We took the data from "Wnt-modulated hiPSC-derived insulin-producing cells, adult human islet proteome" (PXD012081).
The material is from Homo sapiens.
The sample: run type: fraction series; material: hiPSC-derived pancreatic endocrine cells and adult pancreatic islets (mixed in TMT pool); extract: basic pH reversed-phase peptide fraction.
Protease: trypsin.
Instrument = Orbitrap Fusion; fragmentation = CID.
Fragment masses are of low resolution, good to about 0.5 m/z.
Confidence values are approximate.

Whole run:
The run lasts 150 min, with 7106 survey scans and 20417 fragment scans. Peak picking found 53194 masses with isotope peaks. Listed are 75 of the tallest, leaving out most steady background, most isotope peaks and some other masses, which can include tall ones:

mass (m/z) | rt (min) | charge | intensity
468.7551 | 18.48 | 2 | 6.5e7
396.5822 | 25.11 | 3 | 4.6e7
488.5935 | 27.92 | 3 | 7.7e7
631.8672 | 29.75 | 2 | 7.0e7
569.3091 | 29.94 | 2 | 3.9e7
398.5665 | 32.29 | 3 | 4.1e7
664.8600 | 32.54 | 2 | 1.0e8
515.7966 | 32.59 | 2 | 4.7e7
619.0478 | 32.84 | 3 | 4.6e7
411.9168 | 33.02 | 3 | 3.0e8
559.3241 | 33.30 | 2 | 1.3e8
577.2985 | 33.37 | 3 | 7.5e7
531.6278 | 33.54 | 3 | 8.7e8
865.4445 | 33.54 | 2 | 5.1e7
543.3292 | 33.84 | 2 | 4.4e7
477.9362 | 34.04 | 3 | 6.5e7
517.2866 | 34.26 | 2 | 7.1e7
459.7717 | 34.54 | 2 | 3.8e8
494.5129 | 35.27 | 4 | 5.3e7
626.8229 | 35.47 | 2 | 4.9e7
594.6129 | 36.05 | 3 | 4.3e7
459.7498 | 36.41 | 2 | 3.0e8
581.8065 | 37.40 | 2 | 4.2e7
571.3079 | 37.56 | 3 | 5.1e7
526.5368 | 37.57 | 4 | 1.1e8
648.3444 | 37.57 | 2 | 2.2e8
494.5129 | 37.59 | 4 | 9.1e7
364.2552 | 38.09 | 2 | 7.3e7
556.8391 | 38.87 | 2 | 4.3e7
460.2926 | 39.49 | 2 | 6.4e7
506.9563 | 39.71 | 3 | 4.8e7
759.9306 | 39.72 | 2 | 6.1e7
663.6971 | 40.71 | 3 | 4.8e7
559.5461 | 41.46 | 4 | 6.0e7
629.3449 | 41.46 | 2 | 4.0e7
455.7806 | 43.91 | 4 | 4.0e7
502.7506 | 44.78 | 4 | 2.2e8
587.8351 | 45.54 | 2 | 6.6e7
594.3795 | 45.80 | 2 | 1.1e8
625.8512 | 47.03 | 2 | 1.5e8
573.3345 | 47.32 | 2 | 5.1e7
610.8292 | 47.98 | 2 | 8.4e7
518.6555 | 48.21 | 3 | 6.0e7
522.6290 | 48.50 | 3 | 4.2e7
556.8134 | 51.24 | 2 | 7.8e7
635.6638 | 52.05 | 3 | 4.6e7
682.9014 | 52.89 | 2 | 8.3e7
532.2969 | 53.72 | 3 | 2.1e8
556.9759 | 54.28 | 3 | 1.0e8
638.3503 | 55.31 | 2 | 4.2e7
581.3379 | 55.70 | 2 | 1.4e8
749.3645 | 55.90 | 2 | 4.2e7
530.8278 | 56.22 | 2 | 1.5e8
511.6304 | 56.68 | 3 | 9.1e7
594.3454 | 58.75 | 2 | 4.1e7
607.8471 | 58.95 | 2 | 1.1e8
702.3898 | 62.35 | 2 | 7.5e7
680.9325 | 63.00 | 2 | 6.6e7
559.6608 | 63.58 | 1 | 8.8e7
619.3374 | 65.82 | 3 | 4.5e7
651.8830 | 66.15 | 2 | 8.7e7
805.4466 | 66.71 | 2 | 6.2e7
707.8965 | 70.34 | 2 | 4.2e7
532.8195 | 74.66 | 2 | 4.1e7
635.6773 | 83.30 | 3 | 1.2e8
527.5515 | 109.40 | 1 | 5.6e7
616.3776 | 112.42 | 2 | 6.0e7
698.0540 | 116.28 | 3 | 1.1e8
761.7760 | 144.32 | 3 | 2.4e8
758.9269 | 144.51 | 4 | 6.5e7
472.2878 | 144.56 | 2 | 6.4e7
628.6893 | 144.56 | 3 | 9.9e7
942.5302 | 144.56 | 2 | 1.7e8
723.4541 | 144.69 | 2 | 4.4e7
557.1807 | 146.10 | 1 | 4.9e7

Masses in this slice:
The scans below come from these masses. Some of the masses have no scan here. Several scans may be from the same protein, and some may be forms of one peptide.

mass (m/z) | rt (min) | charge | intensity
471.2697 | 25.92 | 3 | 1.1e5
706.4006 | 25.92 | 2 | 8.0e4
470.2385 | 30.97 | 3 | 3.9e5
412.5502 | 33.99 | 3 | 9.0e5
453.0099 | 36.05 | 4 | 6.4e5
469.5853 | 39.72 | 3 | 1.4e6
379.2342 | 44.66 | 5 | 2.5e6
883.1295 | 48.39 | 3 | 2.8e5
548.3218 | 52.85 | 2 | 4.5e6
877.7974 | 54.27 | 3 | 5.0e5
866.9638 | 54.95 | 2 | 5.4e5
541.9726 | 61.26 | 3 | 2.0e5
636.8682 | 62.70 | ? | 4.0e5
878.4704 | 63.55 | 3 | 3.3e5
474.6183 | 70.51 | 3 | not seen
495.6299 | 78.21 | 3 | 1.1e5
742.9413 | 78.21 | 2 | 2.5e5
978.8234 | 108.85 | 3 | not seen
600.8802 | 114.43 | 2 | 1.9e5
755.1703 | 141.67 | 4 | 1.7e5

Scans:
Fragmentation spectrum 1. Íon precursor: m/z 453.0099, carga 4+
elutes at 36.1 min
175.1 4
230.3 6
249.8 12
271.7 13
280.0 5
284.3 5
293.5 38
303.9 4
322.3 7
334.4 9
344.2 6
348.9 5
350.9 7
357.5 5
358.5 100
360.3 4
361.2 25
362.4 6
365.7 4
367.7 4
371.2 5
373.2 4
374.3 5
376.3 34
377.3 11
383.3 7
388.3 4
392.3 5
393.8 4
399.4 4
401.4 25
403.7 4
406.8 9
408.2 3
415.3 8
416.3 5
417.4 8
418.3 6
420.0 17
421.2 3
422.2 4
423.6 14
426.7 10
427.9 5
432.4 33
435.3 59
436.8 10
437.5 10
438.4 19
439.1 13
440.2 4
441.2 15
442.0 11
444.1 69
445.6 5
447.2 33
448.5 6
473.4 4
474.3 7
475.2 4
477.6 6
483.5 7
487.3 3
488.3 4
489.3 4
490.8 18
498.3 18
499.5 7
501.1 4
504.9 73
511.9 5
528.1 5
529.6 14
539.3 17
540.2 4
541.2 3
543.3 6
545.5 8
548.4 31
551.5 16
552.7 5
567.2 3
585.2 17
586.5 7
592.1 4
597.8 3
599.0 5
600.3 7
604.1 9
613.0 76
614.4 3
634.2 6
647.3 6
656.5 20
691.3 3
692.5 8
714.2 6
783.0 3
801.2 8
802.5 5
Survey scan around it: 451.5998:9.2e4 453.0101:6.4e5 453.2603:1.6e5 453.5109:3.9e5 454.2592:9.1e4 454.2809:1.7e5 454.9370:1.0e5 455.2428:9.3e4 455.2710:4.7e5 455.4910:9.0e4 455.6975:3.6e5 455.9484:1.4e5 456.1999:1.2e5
Best match: [+229.1629]-K[+229.1629]QPPVSESHWR
Posterior probability: 99%
Protein: NBAS subunit of NRZ tethering complex (NBAS, A2RRP1)
Assignments: y1 (175.1), y3^2+ (249.8), y2 (361.2), y2 isotope (362.4), y6^2+ (401.4), b3^2+ (406.8), y3 (498.3), b5^2+ (504.9), y4 (585.2), b7^2+ (613.0), b8^2+ (656.5)

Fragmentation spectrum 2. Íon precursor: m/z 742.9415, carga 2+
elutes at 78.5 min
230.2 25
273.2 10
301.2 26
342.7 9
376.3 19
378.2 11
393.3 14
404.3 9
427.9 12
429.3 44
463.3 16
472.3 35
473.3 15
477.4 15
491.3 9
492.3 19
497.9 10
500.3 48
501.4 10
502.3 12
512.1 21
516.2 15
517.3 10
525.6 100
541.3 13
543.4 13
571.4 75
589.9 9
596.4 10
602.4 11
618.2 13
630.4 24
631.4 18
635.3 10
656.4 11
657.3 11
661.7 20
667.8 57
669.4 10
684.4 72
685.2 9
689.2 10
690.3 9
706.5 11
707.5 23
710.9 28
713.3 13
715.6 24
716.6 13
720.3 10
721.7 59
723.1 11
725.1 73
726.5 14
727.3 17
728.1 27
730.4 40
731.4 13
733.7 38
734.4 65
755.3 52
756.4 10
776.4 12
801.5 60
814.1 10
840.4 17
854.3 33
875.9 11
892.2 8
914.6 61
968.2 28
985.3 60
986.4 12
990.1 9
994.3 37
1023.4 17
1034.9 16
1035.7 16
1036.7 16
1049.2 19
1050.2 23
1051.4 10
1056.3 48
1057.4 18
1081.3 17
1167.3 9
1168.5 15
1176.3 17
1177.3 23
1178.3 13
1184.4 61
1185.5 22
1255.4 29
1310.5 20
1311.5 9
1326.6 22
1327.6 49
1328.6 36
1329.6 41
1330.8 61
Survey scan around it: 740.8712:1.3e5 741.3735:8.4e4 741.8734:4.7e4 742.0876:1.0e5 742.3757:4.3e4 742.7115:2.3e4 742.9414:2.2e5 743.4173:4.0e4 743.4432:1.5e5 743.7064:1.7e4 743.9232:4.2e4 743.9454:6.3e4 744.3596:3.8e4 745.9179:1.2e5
Best match: [+229.1629]-AQAALAVNISAAR
Posterior probability: 99%
Protein: T-complex protein 1 subunit zeta (CCT6A, P40227)
Assignments: a1 (273.2), b1 (301.2), y4 (404.3), b2 (429.3), a3 (472.3), b3 (500.3), b3 isotope (501.4), a4 (543.4), b4 (571.4), a5 (656.4), b5 (684.4), b5 isotope (685.2), y7 (730.4), y7 isotope (731.4), p-18^2+ (733.7), b6 (755.3), b6 isotope (756.4), y8 (801.5), b7 (854.3), y9 (914.6), y10 (985.3), y10 isotope (986.4), y11 (1056.3), y11 isotope (1057.4), y12 (1184.4), y12 isotope (1185.5)

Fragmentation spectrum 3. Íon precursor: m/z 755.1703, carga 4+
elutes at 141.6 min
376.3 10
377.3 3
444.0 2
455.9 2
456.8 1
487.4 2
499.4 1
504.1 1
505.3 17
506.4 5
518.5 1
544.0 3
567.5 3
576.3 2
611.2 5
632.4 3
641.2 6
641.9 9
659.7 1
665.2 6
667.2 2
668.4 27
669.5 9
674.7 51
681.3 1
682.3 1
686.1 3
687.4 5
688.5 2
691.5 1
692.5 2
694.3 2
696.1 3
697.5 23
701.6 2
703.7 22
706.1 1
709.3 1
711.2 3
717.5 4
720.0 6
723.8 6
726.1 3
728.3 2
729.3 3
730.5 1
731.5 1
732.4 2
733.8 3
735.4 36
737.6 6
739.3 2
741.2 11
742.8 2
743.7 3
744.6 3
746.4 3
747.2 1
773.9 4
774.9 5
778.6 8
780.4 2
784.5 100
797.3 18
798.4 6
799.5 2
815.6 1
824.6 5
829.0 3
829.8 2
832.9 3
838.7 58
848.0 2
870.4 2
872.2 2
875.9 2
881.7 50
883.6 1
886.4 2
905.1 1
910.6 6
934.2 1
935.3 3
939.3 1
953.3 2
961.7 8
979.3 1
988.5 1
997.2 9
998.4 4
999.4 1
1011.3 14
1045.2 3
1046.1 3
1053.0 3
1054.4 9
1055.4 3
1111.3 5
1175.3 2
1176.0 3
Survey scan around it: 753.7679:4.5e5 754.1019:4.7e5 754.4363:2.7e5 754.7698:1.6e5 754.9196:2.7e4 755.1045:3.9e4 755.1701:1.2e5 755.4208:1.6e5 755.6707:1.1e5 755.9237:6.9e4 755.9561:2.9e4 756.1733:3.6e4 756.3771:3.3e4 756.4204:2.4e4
Best match: [+229.1629]-K[+229.1629]RVEDAYILTC[+57.0215]NVSLEYEK[+229.1629]
Posterior probability: 99%
Protein: T-complex protein 1 subunit zeta (CCT6A, P40227)
Assignments: y1 (376.3), y1 isotope (377.3), y2 (505.3), y2 isotope (506.4), y3 (668.4), y3 isotope (669.5), b13^3+ (674.7), b14^3+ (703.7), b15^3+ (741.2), b2 (743.7), y4 (797.3), y4 isotope (798.4), b17^3+ (838.7), b18^3+ (881.7), y5 (910.6), b12^2+ (961.7), y6 (997.2), y6 isotope (998.4), b13^2+ (1011.3), b14^2+ (1054.4), b15^2+ (1111.3)

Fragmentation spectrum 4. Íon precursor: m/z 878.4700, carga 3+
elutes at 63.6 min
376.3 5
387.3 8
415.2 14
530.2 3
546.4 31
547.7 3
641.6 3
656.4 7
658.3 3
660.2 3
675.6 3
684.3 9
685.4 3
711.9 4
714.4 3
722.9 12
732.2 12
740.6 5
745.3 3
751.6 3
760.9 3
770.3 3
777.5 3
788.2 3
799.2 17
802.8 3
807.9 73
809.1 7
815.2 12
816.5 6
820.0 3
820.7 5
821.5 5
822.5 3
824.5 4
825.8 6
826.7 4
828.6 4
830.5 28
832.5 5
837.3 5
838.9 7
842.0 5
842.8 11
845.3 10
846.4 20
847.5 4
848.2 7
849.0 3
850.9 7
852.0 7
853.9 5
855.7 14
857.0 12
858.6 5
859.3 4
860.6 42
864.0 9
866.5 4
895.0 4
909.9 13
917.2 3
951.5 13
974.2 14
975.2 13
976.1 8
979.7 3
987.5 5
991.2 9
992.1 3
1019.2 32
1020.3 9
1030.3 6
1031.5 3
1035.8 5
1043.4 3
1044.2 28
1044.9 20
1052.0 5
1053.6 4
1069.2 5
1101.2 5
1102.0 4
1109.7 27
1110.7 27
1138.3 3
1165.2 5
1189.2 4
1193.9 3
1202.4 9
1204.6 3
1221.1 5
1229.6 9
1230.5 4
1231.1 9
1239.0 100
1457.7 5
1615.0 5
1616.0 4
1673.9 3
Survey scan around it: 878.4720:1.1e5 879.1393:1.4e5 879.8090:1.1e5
Best match: [+229.1629]-GQP[+15.9949]GVMGFP[+15.9949]GP[+15.9949]K[+229.1629]GANGEP[+15.9949]GK[+229.1629]
Posterior probability: 75%
Protein: Collagen alpha-1(II) chain (COL2A1, P02458), if the peptide is right
Assignments: y1 (376.3), b2 or y2-18 (415.2), y3 (546.4), b5 (684.3), b5 isotope (685.4), y10^2+ (722.9), y5 (732.2), y12-17^2+ or y12-18^2+ (799.2), y12^2+ (807.9), b6 (815.2), b12^2+ (830.5), y6 (846.4), y6 isotope (847.5), y14^2+ (909.9), b15^2+ (951.5), y8 (974.2), b8 (1019.2), b8 isotope (1020.3), y17^2+ (1053.6), y18^2+ (1109.7)

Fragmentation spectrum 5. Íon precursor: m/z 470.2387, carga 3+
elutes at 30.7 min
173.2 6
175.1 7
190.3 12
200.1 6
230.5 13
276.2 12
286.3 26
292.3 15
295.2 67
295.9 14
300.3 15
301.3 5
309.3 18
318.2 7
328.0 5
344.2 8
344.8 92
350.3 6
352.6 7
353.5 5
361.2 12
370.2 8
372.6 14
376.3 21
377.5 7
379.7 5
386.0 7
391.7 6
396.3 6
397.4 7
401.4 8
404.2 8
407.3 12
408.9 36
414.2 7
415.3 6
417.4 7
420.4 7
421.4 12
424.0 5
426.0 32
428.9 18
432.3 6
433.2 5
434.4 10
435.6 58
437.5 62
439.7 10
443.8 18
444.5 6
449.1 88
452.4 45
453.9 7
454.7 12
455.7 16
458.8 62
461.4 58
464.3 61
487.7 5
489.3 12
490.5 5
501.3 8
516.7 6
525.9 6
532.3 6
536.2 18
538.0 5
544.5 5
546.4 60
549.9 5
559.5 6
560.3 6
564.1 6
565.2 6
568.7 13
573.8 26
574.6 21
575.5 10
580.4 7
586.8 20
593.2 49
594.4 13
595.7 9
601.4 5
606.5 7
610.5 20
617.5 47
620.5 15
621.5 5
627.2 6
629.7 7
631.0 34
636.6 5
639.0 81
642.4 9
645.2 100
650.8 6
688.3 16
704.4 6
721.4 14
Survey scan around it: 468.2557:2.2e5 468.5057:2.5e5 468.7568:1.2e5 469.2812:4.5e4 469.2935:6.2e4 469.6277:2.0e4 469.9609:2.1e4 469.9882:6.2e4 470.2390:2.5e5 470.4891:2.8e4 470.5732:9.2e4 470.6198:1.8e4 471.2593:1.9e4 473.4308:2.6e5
Best match: [+229.1629]-AASSAAQGAFQGN
Posterior probability: 99%
Protein: Secretory carrier-associated membrane protein 2 (SCAMP2, O15127)
Assignments: y2 (190.3), y3 (318.2), b6^2+ (344.8), b7^2+ (408.9), b8^2+ (437.5), y5 (536.2), b4 or b10^2+ (546.4), y6 (593.2), y6 isotope (594.4), b11^2+ (610.5), b5 (617.5), b12^2+ (639.0), b6 (688.3), y7 (721.4)

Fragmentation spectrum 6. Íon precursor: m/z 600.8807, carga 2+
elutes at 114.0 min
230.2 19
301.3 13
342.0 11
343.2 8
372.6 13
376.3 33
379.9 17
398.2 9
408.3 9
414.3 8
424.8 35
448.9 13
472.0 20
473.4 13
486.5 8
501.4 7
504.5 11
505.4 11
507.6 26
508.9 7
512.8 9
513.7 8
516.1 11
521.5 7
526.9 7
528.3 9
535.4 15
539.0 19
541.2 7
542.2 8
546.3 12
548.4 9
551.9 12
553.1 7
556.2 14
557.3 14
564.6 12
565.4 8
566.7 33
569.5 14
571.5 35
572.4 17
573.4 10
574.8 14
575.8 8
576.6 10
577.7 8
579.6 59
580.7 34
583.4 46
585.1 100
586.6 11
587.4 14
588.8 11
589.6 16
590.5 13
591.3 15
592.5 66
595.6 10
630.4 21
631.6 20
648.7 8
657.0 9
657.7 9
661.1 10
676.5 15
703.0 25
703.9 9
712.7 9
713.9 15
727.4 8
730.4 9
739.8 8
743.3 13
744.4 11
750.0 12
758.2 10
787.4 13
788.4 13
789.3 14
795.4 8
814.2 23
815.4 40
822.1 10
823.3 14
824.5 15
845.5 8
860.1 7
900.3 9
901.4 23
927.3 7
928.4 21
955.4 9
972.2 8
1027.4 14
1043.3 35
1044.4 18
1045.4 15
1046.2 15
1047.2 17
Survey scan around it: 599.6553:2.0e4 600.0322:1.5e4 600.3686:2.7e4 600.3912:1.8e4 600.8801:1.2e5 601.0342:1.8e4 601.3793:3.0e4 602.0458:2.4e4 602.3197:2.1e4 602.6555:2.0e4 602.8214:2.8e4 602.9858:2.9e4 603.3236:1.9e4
Best match: [+229.1629]-ALSELALVR
Posterior probability: 90%
Protein: Synaptic vesicular amine transporter (SLC18A2, Q05940)
Assignments: b1 (301.3), b2 (414.3), a3 (473.4), b3 (501.4), y5 (571.5), y5 isotope (572.4), b4 (630.4), b5 (743.3), y7 (787.4)

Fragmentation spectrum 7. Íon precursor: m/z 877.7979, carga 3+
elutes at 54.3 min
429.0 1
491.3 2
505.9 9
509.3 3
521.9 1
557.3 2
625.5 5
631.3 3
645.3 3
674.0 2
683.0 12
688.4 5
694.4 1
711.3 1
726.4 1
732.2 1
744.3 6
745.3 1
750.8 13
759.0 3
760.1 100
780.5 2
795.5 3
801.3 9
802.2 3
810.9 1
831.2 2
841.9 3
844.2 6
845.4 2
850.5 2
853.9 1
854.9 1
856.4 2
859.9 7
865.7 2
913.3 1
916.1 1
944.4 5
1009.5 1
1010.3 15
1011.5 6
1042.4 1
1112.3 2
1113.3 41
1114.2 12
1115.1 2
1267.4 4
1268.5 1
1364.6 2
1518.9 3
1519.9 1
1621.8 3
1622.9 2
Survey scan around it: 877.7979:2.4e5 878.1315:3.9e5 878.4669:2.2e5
Best match: [+229.1629]-GETGAVGAP[+15.9949]GAPGPP[+15.9949]GSPGPAGPTGK[+229.1629]
Posterior probability: 65%
Alternatives: [+229.1629]-GETGAVGAP[+15.9949]GAPGP[+15.9949]PGSPGPAGPTGK[+229.1629] (prob. 5%)
The site of the modification is ambiguous.
Protein: Collagen alpha-1(II) chain (COL2A1, P02458), if the peptide is right
Assignments (best match): y9^2+ (505.9), y4 (631.3), b5 (645.3), y13^2+ or b14^2+ (683.0), y5 (688.4), b6 (744.3), b6 isotope (745.3), y15-18^2+ (750.8), y15^2+ (760.1), y16^2+ (795.5), b7 (801.3), a8 (844.2), y7 (856.4), b18^2+ (859.9), y20^2+ (944.4), y9 (1010.3), y9 isotope (1011.5), b11 (1113.3), b11 isotope (1114.2), y15 (1518.9), y15 isotope (1519.9), b17 (1621.8), b17 isotope (1622.9)

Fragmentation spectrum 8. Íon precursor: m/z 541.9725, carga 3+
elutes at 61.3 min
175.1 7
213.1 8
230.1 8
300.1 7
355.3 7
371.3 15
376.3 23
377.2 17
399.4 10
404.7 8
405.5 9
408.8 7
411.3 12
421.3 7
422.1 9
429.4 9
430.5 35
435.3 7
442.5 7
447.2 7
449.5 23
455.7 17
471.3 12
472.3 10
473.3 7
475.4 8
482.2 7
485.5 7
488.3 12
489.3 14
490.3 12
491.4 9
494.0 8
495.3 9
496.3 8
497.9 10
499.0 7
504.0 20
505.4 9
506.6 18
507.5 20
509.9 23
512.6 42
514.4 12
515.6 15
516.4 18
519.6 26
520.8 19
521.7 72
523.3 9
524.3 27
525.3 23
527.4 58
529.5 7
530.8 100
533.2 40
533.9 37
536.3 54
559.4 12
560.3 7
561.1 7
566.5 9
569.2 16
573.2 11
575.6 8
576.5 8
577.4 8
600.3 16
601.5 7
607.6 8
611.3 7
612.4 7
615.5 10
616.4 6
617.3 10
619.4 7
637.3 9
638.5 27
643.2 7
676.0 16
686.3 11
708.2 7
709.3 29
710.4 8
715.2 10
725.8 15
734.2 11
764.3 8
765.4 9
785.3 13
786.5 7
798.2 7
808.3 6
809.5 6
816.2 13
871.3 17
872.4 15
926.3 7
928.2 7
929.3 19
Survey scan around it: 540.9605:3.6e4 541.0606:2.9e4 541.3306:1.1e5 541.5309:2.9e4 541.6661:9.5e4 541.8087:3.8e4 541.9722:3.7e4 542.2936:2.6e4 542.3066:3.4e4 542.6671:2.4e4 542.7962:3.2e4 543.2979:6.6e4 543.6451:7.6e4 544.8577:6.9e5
Best match: [+229.1629]-ELQN[+0.9840]TVANLHVR
Posterior probability: 90%
Alternatives: [+229.1629]-ELQ[+0.9840]NTVANLHVR (prob. 5%)
The site of the modification is ambiguous.
Protein: Secretory carrier-associated membrane protein 2 (SCAMP2, O15127)
Assignments (best match): y1 (175.1), y6^2+ (355.3), y7^2+ (404.7), y3 (411.3), y9^2+ (512.6), y4 (524.3), p-18^3+ (536.3), b3 (600.3), b3 isotope (601.5), b9^2+ (607.6), y5 (638.5), b10^2+ (676.0), y6 (709.3), y6 isotope (710.4)

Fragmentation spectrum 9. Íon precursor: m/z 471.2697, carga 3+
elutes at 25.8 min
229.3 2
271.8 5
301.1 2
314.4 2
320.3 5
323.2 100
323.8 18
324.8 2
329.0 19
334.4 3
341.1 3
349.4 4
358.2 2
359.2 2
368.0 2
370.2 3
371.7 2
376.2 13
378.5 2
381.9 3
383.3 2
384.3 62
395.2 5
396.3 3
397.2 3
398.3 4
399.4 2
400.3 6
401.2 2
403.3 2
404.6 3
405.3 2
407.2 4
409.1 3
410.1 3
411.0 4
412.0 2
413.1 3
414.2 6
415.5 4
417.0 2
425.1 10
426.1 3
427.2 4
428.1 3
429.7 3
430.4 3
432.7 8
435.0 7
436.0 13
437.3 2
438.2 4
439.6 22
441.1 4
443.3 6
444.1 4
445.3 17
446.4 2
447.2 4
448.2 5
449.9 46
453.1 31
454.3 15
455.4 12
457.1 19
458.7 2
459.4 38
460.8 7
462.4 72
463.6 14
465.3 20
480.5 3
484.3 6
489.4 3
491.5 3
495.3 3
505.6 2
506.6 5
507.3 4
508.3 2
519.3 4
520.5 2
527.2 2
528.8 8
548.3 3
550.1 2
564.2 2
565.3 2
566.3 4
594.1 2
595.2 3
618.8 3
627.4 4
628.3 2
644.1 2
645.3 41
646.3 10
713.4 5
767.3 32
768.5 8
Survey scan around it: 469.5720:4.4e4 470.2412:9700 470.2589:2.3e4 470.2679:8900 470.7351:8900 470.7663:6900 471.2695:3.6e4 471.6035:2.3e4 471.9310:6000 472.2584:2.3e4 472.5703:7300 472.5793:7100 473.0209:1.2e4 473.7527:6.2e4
Best match: [+229.1629]-SQPPQPGDK[+229.1629]
Posterior probability: 99%
Protein: Disheveled-associated activator of morphogenesis 1 (DAAM1, Q9Y4D1)
Assignments: y4^2+ (323.2), y1 (376.2), b5^2+ (384.3), b6^2+ (432.7), y6^2+ (436.0), b2 (445.3), b2 isotope (446.4), p-18^3+ (465.3), y4 (645.3), y4 isotope (646.3), b5 (767.3)

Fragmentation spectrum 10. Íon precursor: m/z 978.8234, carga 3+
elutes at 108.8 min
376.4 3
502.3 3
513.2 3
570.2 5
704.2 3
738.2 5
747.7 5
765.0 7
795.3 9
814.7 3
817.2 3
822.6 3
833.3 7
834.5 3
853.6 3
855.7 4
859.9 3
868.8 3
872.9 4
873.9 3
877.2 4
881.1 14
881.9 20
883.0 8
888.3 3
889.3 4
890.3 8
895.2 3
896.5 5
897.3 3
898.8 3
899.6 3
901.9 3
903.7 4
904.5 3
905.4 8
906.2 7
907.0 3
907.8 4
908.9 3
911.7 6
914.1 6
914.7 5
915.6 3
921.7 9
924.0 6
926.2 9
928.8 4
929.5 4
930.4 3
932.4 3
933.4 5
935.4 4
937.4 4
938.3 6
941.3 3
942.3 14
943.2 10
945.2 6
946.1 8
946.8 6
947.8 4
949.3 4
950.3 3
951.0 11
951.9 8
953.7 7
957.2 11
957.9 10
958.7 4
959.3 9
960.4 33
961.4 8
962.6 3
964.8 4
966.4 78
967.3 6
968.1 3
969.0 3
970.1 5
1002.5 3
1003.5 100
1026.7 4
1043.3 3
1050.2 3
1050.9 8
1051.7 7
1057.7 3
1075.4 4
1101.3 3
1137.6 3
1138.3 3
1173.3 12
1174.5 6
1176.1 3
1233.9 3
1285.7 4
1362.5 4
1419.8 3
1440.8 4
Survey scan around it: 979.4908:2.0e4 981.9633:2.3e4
Best match: [+229.1629]-GFTGLQGLP[+15.9949]GPP[+15.9949]GPSGDQGASGPAGPSGPR
Posterior probability: 35%
Protein: Collagen alpha-1(II) chain (COL2A1, P02458), if the peptide is right
Assignments: y5 (513.2), y6 (570.2), y8 (738.2), y9 (795.3), b6 (833.3), y20^2+ (881.9), b7 (890.3), y22-17^2+ or y22-18^2+ (957.9), y22^2+ (966.4), b8 (1003.5), b10 (1173.3), b10 isotope (1174.5)

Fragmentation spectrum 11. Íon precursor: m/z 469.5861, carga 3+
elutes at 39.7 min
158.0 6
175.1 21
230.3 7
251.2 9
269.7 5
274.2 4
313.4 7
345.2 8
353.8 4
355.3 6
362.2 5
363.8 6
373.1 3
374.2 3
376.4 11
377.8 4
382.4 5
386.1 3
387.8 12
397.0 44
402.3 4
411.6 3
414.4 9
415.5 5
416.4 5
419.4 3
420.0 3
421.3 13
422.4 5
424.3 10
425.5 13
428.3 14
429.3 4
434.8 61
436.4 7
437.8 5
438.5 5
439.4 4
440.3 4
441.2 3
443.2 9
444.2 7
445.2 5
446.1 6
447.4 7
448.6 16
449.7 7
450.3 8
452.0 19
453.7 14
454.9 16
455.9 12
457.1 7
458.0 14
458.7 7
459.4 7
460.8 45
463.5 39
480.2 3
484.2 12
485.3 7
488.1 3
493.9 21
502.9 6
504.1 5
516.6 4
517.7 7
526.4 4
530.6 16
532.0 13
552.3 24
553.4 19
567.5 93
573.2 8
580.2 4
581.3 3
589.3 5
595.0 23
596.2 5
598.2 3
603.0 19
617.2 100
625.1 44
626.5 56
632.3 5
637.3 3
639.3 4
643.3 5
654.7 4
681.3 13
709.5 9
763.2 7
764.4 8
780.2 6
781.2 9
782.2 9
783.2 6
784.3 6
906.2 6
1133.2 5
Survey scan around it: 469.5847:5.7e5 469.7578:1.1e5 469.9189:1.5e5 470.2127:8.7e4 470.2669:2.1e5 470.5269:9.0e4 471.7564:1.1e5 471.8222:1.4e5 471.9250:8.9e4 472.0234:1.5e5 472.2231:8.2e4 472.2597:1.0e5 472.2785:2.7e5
Best match: [+229.1629]-DRPQEMFVR
Posterior probability: 99%
Protein: Transmembrane protein 186 (TMEM186, Q96B77)
Assignments: y1 (175.1), b2^2+ (251.2), y2 (274.2), b1 (345.2), b4^2+ (363.8), y3 (421.3), y3 isotope (422.4), b5^2+ (428.3), y7^2+ (453.7), p-18^3+ (463.5), b2-17 (484.2), b6^2+ (493.9), y8^2+ (532.0), y4 (552.3), b7^2+ (567.5), b3 (598.2), b8^2+ (617.2), y5 (681.3)

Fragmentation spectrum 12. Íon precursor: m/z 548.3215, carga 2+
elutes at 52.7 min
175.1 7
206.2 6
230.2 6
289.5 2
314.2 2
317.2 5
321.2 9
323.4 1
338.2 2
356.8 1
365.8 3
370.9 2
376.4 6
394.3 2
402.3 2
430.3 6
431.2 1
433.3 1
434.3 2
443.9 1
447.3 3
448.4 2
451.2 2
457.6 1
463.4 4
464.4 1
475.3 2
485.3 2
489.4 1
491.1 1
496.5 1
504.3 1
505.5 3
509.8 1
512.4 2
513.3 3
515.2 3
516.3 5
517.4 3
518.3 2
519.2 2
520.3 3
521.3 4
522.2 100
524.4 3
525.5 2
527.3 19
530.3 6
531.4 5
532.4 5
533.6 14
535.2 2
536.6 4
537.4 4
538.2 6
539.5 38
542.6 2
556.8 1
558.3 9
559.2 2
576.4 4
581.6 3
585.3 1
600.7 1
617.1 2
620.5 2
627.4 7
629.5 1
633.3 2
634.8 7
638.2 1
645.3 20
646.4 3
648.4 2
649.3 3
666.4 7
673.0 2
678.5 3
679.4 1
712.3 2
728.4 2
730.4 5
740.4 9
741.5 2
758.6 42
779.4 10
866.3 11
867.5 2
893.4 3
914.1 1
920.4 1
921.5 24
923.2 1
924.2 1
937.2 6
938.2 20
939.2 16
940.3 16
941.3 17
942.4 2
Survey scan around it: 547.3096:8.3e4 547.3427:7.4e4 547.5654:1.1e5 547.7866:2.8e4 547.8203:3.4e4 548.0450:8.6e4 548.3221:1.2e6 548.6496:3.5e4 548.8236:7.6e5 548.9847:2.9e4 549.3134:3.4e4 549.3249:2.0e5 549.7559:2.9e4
Best match: [+229.1629]-SLQSLYR
Posterior probability: 99%
Protein: Isoform 2 of Transcription factor RFX3 (RFX3, P48380-2) (or a close relative)
Assignments: y1 (175.1), b1 (317.2), y2-17 (321.2), y2 (338.2), b2 (430.3), b2 isotope (431.2), y3-17 (434.3), y4-18 (520.3), y4-17 (521.3), a3 (530.3), y4 (538.2), p-18^2+ (539.5), b3 (558.3), b3 isotope (559.2), b4-18 (627.4), b4 (645.3), b4 isotope (646.4), y5-17 (649.3), y5 (666.4), b5-18 (740.4), b5-18 isotope (741.5), b5 (758.6), y6 (779.4), b6 (921.5)

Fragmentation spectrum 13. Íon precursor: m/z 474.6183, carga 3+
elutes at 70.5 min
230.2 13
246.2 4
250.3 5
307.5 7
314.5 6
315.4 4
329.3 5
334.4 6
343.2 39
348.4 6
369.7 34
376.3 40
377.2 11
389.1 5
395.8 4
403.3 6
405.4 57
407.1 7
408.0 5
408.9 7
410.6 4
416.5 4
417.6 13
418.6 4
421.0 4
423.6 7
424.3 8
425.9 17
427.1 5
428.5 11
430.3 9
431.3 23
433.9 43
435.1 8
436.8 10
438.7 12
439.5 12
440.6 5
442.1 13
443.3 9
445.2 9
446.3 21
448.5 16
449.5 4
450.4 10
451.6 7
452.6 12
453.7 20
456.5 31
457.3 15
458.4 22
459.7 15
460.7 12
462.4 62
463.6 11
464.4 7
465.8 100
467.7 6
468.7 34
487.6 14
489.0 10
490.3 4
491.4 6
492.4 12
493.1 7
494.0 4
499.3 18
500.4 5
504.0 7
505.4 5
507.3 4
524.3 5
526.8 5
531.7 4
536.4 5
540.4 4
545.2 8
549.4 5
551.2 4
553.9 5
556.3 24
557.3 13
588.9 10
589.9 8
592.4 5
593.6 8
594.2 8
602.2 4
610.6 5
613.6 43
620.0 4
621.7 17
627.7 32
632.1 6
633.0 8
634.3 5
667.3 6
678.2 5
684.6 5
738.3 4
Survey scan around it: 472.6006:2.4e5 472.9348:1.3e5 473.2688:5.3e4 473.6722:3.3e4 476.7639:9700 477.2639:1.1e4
Best match: [+229.1629]-VPLAGAAGGPGIGR
Posterior probability: 98%
Protein: Small nuclear ribonucleoprotein-associated proteins B and B' (SNRPB, P14678)
Assignments: b1 (329.3), y8^2+ (343.2), b7^2+ (405.4), b8^2+ (433.9), b9^2+ (462.4), p-18^3+ (468.7), y5 (499.3), y5 isotope (500.4), y6 (556.3), y7 (613.6)

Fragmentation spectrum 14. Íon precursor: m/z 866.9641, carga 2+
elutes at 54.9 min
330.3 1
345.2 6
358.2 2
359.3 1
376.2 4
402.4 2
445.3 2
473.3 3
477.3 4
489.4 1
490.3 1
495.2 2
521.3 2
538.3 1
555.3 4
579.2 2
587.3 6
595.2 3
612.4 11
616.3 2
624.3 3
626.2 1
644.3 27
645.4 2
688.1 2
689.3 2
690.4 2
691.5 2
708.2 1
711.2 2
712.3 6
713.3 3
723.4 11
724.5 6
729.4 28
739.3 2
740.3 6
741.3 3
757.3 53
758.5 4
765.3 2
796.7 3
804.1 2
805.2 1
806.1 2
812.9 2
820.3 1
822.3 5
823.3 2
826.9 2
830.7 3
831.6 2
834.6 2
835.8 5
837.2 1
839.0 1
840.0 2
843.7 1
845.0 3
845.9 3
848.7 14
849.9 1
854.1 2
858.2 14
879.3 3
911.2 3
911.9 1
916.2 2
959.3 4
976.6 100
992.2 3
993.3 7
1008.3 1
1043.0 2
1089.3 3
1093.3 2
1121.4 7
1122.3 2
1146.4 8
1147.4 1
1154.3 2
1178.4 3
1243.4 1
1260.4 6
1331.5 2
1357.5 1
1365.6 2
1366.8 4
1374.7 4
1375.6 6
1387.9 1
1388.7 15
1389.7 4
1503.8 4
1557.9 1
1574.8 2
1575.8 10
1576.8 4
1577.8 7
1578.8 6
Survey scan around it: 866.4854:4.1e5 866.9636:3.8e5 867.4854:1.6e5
Best match: [+229.1629]-DGANGIPGPIGP[+15.9949]P[+15.9949]GPR
Posterior probability: 40%
Alternatives: [+229.1629]-DGANGIPGPIGPP[+15.9949]GP[+15.9949]R (prob. 30%)
The site of the modification is ambiguous.
Protein: Collagen alpha-1(II) chain (COL2A1, P02458), if the peptide is right
Assignments (best match): b1 (345.2), b2 (402.4), a3 (445.3), b3 (473.3), y5 (555.3), b4 (587.3), y6-17 (595.2), y6 (612.4), b5 (644.3), b5 isotope (645.4), a6 (729.4), b6-17 (740.3), b6-17 isotope (741.3), b6 (757.3), y8 (822.3), y8 isotope (823.3), p-18^2+ (858.2), y10 (976.6), y12 (1146.4), y12 isotope (1147.4), b11 (1178.4), y14 (1331.5), y15 (1388.7), y15 isotope (1389.7)

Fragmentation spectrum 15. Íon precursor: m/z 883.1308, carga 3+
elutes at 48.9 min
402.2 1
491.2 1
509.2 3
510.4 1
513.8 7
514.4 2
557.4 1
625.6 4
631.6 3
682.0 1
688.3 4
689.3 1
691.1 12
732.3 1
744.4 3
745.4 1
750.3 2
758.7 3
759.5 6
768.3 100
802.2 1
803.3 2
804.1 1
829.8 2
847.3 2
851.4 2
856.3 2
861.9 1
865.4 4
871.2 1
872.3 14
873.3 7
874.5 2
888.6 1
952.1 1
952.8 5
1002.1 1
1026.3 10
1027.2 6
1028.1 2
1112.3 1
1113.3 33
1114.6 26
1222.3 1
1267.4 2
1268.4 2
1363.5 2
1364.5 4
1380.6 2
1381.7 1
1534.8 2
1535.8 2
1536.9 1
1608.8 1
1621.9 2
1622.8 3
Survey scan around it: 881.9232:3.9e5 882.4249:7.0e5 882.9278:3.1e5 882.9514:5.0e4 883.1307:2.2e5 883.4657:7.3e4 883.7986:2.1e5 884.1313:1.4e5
Best match: [+229.1629]-GETGAVGAP[+15.9949]GAPGPP[+15.9949]GSP[+15.9949]GPAGPTGK[+229.1629]
Posterior probability: 50%
Alternatives: [+229.1629]-GETGAVGAP[+15.9949]GAP[+15.9949]GPPGSP[+15.9949]GPAGPTGK[+229.1629] (prob. 20%)
The site of the modification is ambiguous.
Protein: Collagen alpha-1(II) chain (COL2A1, P02458), if the peptide is right
Assignments (best match): y9^2+ (513.8), y5 (688.3), y5 isotope (689.3), y13^2+ (691.1), b6 (744.4), b6 isotope (745.4), y15^2+ or b16^2+ (768.3), y7 (856.3), b8 (872.3), b8 isotope (873.3), y20^2+ (952.8), y9 (1026.3), y9 isotope (1027.2), y10 or b11 (1113.3), b13 (1267.4), b13 isotope (1268.4), b14 (1364.5), b17 (1621.9)

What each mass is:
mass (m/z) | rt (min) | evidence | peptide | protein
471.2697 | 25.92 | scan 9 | [+229.1629]-SQPPQPGDK[+229.1629] | DAAM1
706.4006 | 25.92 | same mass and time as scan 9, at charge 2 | [+229.1629]-SQPPQPGDK[+229.1629] | DAAM1
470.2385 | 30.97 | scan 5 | [+229.1629]-AASSAAQGAFQGN | SCAMP2
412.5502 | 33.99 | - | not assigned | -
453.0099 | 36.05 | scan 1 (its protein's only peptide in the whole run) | [+229.1629]-K[+229.1629]QPPVSESHWR | NBAS (rests on one peptide)
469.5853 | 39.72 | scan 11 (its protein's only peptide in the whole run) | [+229.1629]-DRPQEMFVR | TMEM186 (rests on one peptide)
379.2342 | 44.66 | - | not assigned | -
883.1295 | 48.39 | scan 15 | [+229.1629]-GETGAVGAP[+15.9949]GAPGPP[+15.9949]GSP[+15.9949]GPAGPTGK[+229.1629] (only a guess) | COL2A1, if the peptide is right
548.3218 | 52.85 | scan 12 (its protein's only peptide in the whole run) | [+229.1629]-SLQSLYR | RFX3 (or a close relative) (rests on one peptide)
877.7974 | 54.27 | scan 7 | [+229.1629]-GETGAVGAP[+15.9949]GAPGPP[+15.9949]GSPGPAGPTGK[+229.1629] (uncertain) | COL2A1, if the peptide is right
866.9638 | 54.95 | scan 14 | [+229.1629]-DGANGIPGPIGP[+15.9949]P[+15.9949]GPR (only a guess) | COL2A1, if the peptide is right
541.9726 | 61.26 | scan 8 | [+229.1629]-ELQN[+0.9840]TVANLHVR (site uncertain) | SCAMP2
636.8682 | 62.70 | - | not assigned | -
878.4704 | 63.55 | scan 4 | [+229.1629]-GQP[+15.9949]GVMGFP[+15.9949]GP[+15.9949]K[+229.1629]GANGEP[+15.9949]GK[+229.1629] (uncertain) | COL2A1, if the peptide is right
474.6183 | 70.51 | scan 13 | [+229.1629]-VPLAGAAGGPGIGR | SNRPB
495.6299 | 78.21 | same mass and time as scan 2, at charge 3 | [+229.1629]-AQAALAVNISAAR | CCT6A
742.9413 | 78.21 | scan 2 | [+229.1629]-AQAALAVNISAAR | CCT6A
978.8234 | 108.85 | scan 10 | [+229.1629]-GFTGLQGLP[+15.9949]GPP[+15.9949]GPSGDQGASGPAGPSGPR (only a guess) | COL2A1, if the peptide is right
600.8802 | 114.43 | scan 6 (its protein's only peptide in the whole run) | [+229.1629]-ALSELALVR | SLC18A2 (rests on one peptide)
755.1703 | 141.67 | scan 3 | [+229.1629]-K[+229.1629]RVEDAYILTC[+57.0215]NVSLEYEK[+229.1629] | CCT6A

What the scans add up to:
- Scans 2 and 3: 2 peptides of T-complex protein 1 subunit zeta (CCT6A, P40227). These scans cover residues 16-28 and 223-241 of its 531 residues.
- Scans 5 and 8: 2 peptides of Secretory carrier-associated membrane protein 2 (SCAMP2, O15127). These scans cover residues 105-116 and 317-329 of its 329 residues.